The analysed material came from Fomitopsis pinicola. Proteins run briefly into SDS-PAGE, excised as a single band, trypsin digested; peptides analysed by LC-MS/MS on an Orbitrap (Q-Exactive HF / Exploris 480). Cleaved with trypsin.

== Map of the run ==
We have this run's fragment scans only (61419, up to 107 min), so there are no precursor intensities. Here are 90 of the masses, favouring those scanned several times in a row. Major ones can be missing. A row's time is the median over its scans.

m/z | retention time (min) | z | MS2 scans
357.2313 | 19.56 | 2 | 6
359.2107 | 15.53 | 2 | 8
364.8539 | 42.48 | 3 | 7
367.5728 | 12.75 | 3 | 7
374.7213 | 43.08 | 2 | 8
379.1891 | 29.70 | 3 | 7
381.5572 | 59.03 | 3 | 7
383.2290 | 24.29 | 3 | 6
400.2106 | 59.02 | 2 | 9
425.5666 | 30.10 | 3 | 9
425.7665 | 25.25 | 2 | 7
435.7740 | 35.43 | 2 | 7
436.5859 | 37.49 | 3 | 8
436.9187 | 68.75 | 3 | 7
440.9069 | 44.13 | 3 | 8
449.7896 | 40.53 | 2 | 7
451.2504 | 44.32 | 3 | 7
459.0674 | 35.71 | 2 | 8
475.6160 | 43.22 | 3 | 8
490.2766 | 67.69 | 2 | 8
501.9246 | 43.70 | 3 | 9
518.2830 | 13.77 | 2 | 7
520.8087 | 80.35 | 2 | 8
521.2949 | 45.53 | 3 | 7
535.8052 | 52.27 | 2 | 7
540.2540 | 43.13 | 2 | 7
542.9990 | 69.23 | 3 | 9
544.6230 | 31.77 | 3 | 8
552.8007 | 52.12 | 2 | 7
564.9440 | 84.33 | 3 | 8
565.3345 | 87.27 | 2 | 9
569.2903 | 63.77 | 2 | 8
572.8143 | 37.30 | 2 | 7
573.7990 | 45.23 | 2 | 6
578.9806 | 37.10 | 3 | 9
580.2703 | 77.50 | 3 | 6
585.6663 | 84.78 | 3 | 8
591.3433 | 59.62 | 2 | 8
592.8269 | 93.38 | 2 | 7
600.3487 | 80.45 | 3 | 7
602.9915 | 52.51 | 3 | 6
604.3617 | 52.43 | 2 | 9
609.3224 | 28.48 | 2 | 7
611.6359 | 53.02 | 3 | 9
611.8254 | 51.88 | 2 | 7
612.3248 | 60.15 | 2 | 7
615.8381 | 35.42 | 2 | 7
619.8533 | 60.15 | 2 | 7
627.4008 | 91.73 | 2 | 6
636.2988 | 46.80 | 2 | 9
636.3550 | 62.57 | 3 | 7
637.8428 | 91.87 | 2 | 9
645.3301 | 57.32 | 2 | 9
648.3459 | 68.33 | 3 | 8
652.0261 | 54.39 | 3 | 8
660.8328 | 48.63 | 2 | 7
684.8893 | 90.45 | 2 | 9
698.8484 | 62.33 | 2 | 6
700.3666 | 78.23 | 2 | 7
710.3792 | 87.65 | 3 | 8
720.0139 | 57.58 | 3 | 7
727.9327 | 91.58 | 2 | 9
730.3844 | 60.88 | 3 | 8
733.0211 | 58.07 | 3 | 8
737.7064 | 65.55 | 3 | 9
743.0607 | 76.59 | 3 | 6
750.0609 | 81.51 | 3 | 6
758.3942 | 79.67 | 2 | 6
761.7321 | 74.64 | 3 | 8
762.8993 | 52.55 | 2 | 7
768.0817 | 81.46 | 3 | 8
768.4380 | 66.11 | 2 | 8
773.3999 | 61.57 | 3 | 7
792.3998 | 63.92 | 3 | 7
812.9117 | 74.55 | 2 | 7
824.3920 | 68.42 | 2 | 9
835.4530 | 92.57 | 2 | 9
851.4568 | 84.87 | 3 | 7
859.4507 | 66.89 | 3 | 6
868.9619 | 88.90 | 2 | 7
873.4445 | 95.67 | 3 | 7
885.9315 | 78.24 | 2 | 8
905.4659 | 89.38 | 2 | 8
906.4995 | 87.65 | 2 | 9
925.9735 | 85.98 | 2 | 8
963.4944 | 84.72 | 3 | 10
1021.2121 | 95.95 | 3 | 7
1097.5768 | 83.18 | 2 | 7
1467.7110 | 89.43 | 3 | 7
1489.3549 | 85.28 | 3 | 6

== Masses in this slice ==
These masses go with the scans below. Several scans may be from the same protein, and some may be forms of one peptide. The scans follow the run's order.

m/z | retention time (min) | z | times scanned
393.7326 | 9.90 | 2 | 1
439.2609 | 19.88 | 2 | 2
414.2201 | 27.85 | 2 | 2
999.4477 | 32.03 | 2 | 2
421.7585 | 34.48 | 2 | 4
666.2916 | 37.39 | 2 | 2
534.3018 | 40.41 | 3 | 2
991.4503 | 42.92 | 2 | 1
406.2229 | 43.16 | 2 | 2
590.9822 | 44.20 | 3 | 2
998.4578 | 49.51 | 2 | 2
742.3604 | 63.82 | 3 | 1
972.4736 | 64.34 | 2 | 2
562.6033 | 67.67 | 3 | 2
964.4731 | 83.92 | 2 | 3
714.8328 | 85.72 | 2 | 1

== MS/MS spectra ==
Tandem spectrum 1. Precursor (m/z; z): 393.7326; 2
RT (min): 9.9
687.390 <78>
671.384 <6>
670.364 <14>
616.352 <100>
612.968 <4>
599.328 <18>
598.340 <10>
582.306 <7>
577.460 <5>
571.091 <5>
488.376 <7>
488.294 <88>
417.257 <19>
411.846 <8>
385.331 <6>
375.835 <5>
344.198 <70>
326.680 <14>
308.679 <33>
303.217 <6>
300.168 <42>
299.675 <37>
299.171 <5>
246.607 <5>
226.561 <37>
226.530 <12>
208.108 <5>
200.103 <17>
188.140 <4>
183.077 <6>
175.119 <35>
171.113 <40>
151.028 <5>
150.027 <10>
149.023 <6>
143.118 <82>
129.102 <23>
Peak annotations: y1 (175.12); y2 (303.22); y3 (417.26); y4 (488.29); y5 (616.35); y5++ (308.68); y6 (687.39); y6++ (344.20); b2 (171.11); b3 (299.17); y5-NH3 (599.33); y5-NH3++ (300.17); y6-NH3 (670.36); a2 (143.12); internal AQ (200.10)
Proposed sequence: VAQANKR
Match confidence: very strong, 99%

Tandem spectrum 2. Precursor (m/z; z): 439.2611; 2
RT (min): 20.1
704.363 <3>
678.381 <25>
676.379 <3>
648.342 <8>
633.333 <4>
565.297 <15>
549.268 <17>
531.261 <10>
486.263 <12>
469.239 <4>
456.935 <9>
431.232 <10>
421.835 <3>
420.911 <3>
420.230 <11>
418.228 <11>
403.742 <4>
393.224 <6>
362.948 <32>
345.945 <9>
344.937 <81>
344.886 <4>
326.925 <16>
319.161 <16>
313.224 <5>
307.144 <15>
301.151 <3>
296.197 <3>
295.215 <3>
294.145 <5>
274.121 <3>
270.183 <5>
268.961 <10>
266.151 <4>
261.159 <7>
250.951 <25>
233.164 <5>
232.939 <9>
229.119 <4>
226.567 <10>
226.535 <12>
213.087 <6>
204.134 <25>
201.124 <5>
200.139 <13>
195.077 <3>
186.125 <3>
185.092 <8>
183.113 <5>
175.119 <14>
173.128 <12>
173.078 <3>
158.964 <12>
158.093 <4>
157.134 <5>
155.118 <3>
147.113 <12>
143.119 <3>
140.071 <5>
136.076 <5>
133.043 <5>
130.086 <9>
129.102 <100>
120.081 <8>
Peak annotations: y1 (147.11); y2 (204.13); y3 (319.16); y4 (418.23); y5 (565.30); y6 (678.38); y7++ (403.74); b2 (200.14); b3 (313.22); y1-H2O (129.10); y1-NH3 (130.09); y2-H2O (186.13); y3-H2O (301.15); b2-NH3 (183.11); b3-H2O (295.22); b3-NH3 (296.20); immonium F (120.08)
Proposed sequence: AKLFVDGK
Match confidence: very strong, 99%

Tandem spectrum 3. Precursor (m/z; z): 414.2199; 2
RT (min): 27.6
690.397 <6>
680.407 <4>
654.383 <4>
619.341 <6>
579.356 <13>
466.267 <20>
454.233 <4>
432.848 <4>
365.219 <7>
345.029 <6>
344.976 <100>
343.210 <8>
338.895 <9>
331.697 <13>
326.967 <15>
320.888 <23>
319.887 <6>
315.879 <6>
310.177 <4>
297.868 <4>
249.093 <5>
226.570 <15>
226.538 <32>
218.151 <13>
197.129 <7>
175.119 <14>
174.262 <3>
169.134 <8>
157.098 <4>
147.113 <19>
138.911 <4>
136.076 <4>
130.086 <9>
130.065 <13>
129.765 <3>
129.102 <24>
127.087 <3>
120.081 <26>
Peak annotations: y1 (147.11); y2 (218.15); y3 (365.22); y4 (466.27); y5 (579.36); y6 (680.41); b2 (249.09); y1-H2O (129.10); y1-NH3 (130.09); y6-H2O++ (331.70); immonium F (120.08)
Proposed sequence: M[Oxidation]TLTFAK
Match confidence: very strong, 99%

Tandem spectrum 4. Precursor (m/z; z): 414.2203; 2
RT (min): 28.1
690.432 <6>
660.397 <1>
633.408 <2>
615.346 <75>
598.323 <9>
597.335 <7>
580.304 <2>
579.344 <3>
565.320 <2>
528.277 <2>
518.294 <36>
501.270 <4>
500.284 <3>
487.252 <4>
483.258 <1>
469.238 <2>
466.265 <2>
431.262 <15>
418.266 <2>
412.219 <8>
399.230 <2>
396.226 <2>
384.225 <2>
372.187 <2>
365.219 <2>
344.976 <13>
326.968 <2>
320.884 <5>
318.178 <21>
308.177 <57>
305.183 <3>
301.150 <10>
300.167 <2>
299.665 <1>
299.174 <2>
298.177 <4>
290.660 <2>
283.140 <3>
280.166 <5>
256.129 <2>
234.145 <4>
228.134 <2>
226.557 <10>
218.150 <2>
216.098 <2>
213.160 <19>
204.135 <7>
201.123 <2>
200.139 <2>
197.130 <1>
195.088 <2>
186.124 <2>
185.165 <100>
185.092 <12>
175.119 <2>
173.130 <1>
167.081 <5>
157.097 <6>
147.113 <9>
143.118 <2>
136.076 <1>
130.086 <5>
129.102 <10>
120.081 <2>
The same precursor as scan 3. Recurring here: scan 3's y1, y2, y3, y4 and y5.
Peak annotations: y1 (147.11); y2 (218.15); y3 (365.22); y4 (466.27); y5 (579.34); y1-H2O (129.10); y1-NH3 (130.09); y2-H2O (200.14); y2-NH3 (201.12); b2-CH4SO (185.09); b3-CH4SO (298.18); immonium F (120.08)
Proposed sequence: M[Oxidation]TLTFAK
Match confidence: strong, 90%
Probably co-isolated: VIPSLNGK (2+), giving y2 (204.14); b2 (213.16); y3 (318.18); y4 (431.26); y5 (518.29); y6 (615.35)

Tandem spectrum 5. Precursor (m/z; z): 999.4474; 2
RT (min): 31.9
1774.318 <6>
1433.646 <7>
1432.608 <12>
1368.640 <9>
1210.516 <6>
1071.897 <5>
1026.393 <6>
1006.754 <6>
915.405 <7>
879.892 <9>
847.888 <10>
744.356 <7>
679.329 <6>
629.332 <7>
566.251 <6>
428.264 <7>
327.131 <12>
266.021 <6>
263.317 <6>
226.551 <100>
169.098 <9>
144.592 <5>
Peak annotations: y4 (428.26); y6 (629.33); y7 (744.36); y16++ (879.89); y17++ (915.41); b2 (169.10); b6 (566.25); y13-CH4SO (1368.64); y16-CH4SO++ (847.89); internal PND (327.13)
Proposed sequence: APAPNDPDETVM[Oxidation]DSNPGVR
Match confidence: strong, 90%

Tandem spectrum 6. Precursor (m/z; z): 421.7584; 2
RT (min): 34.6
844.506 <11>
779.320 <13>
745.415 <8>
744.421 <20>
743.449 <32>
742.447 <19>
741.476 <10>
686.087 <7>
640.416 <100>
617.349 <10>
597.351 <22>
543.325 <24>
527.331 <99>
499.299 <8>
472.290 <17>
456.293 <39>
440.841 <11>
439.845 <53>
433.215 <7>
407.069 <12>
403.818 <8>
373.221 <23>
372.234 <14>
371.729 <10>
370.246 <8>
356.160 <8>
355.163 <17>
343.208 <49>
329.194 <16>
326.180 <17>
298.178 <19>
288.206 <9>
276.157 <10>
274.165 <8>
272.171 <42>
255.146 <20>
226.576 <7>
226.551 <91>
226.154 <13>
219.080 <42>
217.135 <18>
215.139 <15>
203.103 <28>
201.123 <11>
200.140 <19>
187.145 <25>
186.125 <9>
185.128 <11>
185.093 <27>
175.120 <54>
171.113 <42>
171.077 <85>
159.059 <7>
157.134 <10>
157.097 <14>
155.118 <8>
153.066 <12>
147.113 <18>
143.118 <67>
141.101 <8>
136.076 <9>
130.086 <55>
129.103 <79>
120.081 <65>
Peak annotations: y1 (175.12); y3 (343.21); y4 (456.29); y5 (527.33); y6 (640.42); b2 (203.10); y3-NH3 (326.18); b2-H2O (185.09); b3-H2O (298.18)
Proposed sequence: TTLALPAR
Match confidence: very strong, 98%

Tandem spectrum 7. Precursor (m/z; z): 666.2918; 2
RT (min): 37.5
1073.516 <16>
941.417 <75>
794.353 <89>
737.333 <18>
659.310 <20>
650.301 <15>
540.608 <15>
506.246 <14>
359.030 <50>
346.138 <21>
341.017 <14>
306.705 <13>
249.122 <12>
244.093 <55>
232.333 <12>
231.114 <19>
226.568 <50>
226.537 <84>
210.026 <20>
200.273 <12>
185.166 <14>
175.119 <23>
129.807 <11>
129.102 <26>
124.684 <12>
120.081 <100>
Peak annotations: y4 (506.25); y6 (650.30); y7 (737.33); y8 (794.35); y9 (941.42); b3 (244.09); y1-H2O (129.10); immonium F (120.08)
Proposed sequence: GDAFFGSGSTEEK
Match confidence: very strong, 99%

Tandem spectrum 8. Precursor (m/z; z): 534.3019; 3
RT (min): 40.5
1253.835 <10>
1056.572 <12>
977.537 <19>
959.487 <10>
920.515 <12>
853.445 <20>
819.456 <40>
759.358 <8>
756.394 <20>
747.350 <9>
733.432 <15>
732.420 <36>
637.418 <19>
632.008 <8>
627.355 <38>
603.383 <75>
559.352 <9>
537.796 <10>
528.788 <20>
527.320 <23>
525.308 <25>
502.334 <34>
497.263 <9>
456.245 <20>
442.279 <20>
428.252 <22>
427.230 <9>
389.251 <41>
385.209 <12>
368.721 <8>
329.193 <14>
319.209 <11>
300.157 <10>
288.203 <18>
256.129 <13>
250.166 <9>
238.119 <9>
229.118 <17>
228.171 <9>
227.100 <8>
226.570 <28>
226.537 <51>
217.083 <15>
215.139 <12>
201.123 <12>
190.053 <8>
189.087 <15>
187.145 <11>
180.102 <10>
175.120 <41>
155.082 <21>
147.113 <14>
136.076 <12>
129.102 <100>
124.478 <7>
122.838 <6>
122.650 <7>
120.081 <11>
Peak annotations: y1 (175.12); y2 (288.20); y3 (389.25); y4 (502.33); y5 (603.38); y6 (732.42); y7 (819.46); y8 (920.52); y9 (977.54); y10++ (537.80); b2 (228.17); b5 (527.32); y10-H2O (1056.57); y10-H2O++ (528.79); internal PGT-H2O (238.12); internal PGT (256.13); internal DLA (300.16); internal KDLA (428.25)
Proposed sequence: VKDLAPGTSETITLR
Match confidence: very strong, 99%
Probably co-isolated: IM[Oxidation]KGWDPEGQLGPR (3+), giving y3 (329.19); y4 (442.28); y6 (627.36); b6 (747.35)

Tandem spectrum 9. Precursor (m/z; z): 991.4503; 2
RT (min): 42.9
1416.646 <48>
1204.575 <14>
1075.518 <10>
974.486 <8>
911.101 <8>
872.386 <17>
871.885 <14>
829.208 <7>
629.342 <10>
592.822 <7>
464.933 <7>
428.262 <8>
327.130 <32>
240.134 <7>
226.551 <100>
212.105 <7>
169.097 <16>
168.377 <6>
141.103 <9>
Against scan 5, the neutral mass is about 15.99 Da lighter. Shared peaks include scan 5's b2, y4 and y6. Shifted by that mass, divided by the ion's charge: that scan's y16++ to 871.89.
Peak annotations: y4 (428.26); y6 (629.34); y9 (974.49); y10 (1075.52); y11 (1204.58); y13 (1416.65); y16++ (871.89); b2 (169.10); b3 (240.13); a2 (141.10); internal PN (212.11); internal PND (327.13); y16++ 13C (872.39)
Proposed sequence: APAPNDPDETVMDSNPGVR
Match confidence: strong, 90%

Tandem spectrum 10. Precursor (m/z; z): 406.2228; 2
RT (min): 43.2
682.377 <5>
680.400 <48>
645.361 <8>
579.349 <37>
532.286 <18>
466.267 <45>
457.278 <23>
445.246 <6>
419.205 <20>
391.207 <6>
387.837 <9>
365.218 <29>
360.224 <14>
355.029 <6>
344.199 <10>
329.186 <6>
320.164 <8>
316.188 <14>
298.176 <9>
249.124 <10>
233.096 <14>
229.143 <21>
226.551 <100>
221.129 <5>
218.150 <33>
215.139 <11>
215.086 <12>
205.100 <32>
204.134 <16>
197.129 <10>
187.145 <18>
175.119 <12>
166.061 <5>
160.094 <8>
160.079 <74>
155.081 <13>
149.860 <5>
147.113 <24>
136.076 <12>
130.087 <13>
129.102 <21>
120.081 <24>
Against scan 3, this peptide measures about 15.99 Da lighter. The peaks in common include scan 3's y1, y2, y3, y4, y5 and y6. Shifted by that mass: that scan's b2 to 233.10.
Peak annotations: y1 (147.11); y2 (218.15); y3 (365.22); y4 (466.27); y5 (579.35); y6 (680.40); b2 (233.10); y1-H2O (129.10); y1-NH3 (130.09); b2-H2O (215.09); a2 (205.10); internal TLT-H2O (298.18); internal TLT (316.19); immonium F (120.08)
Proposed sequence: MTLTFAK
Match confidence: very strong, 99%

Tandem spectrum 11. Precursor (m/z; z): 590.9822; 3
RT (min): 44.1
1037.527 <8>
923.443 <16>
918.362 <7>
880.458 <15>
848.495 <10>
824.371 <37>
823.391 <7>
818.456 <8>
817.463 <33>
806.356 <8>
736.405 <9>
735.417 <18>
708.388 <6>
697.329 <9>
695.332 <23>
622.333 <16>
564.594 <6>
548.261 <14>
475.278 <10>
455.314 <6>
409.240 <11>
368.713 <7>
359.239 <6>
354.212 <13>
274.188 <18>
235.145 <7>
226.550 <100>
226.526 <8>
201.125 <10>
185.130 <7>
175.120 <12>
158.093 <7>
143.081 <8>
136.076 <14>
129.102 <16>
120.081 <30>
Peak annotations: y1 (175.12); y2 (274.19); y4 (548.26); y5 (695.33); y6 (824.37); y7 (923.44); b6 (622.33); b7 (735.42); b8 (848.50); y1-NH3 (158.09); b5-H2O (475.28); immonium F (120.08)
Proposed sequence: AGVKHEILVEFC[Carbamidomethyl]NVR
Match confidence: very strong, 99%

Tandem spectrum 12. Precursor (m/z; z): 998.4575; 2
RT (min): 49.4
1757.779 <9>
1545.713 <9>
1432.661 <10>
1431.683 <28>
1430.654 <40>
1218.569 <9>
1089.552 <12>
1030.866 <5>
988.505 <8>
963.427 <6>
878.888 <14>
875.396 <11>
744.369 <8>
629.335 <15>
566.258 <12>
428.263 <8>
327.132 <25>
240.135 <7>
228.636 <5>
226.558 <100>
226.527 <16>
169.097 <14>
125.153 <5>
Peak annotations: nothing assigned
Proposed sequence: no reliable match

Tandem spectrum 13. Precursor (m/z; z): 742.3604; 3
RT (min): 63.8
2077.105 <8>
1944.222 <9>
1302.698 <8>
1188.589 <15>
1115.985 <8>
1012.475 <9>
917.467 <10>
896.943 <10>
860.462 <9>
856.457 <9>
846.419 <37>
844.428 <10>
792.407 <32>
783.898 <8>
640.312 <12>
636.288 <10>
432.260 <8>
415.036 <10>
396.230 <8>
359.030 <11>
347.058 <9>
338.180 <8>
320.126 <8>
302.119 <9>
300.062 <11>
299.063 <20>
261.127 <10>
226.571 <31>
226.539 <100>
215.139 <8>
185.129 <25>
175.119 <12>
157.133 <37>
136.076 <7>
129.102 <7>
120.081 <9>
Peak annotations: y1 (175.12); y10++ (640.31); y14++ (846.42); y15++ (896.94); b3 (320.13); b3-H2O (302.12); immonium F (120.08); immonium Y (136.08)
Proposed sequence: ATM[Oxidation]LTPSLDYDIFTHDGRR
Match confidence: strong, 90%

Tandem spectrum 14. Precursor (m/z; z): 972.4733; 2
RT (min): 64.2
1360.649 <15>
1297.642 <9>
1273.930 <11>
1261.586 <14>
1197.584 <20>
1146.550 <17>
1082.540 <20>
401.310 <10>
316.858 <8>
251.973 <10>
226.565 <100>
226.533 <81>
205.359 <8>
Peak annotations: y10 (1146.55); y11 (1261.59); y12 (1360.65)
Proposed sequence: LGGQEVVDPDELM[Oxidation]AEAVR
Match confidence: weak, 60%
Alternatives: something else [weak, 40%]

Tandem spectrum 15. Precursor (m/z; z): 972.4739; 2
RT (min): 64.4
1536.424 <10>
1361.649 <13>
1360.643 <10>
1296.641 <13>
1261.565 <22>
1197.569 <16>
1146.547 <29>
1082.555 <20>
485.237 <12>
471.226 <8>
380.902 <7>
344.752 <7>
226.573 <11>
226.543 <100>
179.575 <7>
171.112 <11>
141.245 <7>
Peak annotations: y10 (1146.55); y11 (1261.57); y12 (1360.64); b2 (171.11); b5 (485.24); y10-CH4SO (1082.56); y11-CH4SO (1197.57); y12-CH4SO (1296.64); y12 13C (1361.65)
Proposed sequence: LGGQEVVDPDELM[Oxidation]AEAVR
Match confidence: strong, 90%

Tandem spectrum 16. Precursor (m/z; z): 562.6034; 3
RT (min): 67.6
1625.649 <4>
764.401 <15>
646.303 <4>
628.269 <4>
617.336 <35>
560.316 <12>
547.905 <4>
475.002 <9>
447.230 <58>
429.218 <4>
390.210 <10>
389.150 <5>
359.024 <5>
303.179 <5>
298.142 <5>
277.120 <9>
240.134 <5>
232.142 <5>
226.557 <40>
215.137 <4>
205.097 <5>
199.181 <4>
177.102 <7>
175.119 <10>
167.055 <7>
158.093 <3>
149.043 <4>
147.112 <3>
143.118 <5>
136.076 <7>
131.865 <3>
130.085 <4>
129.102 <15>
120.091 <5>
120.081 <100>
Peak annotations: y1 (175.12); y2 (232.14); y3 (303.18); y4 (390.21); y5 (447.23); y6 (560.32); y7 (617.34); y8 (764.40); y1-NH3 (158.09); y5-H2O (429.22); b2-H2O (240.13); internal FG-CO (177.10); internal FG (205.10); internal FE (277.12); internal DC[Carbamidomethyl]L (389.15); immonium F (120.08)
Proposed sequence: EKDC[Carbamidomethyl]LFEFGLGSAGR
Match confidence: very strong, 99%

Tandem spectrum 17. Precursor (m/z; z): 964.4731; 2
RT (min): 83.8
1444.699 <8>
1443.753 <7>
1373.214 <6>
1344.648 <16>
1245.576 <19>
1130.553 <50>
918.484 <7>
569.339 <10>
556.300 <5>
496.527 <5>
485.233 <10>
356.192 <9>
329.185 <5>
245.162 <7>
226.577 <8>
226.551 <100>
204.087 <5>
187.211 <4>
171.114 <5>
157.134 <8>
Relative to scan 15, the neutral mass is about 16.00 Da lighter. The peaks in common include scan 15's b2 and b5. Moved by the same mass: that scan's y10 to 1130.55, y11 to 1245.58, y12 to 1344.65.
Peak annotations: y8 (918.48); y10 (1130.55); y11 (1245.58); y12 (1344.65); b2 (171.11); b4 (356.19); b5 (485.23)
Proposed sequence: LGGQEVVDPDELMAEAVR
Match confidence: strong, 90%

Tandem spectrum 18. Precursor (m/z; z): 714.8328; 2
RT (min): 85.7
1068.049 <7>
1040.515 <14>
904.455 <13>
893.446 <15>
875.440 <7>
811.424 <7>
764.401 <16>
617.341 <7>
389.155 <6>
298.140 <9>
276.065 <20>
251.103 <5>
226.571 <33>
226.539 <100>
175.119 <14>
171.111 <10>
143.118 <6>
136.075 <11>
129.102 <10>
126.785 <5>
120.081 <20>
Compared with scan 16, this peptide measures about 257.14 Da lighter. Recurring here: that scan's y1, y7 and y8.
Peak annotations: y1 (175.12); y7 (617.34); y8 (764.40); y9 (893.45); y10 (1040.52); b2 (276.07); y9-H2O (875.44); immonium F (120.08)
Proposed sequence: DC[Carbamidomethyl]LFEFGLGSAGR
Match confidence: very strong, 99%

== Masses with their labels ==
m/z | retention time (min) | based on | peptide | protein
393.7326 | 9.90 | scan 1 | VAQANKR | beta-glucosidase (S8DU32)
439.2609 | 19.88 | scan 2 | AKLFVDGK | beta-glucosidase (S8DU32)
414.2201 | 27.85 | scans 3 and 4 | M[Oxidation]TLTFAK | beta-glucosidase (S8DU32)
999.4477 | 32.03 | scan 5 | APAPNDPDETVM[Oxidation]DSNPGVR | beta-glucosidase (S8DU32)
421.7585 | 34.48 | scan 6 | TTLALPAR | beta-glucosidase (S8DU32)
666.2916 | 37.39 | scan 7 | GDAFFGSGSTEEK | beta-glucosidase (S8DU32)
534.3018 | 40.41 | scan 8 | VKDLAPGTSETITLR | beta-glucosidase (S8DU32)
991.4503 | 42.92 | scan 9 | APAPNDPDETVMDSNPGVR | beta-glucosidase (S8DU32)
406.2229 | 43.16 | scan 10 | MTLTFAK | beta-glucosidase (S8DU32)
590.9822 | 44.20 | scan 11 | AGVKHEILVEFC[Carbamidomethyl]NVR | beta-glucosidase (S8DU32)
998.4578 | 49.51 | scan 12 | unlabelled | -
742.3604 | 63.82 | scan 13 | ATM[Oxidation]LTPSLDYDIFTHDGRR | beta-glucosidase (S8DU32)
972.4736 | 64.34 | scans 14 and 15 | LGGQEVVDPDELM[Oxidation]AEAVR | beta-glucosidase (S8DU32)
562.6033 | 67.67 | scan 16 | EKDC[Carbamidomethyl]LFEFGLGSAGR | beta-glucosidase (S8DU32)
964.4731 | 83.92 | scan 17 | LGGQEVVDPDELMAEAVR | beta-glucosidase (S8DU32)
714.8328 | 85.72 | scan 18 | DC[Carbamidomethyl]LFEFGLGSAGR | beta-glucosidase (S8DU32)

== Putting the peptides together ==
- Scans 1, 2, 3, 4, 5, 6, 7, 8, 9, 10, 11, 13, 15, 16, 17 and 18: 12 peptides of beta-glucosidase (FOMPIDRAFT_80649, S8DU32, Fomitopsis schrenkii). These scans cover residues 399-417, 475-497, 509-521, 528-579, 605-612, 620-626, 676-682 and 795-809 of its 862 residues. Scan 14 may belong here too.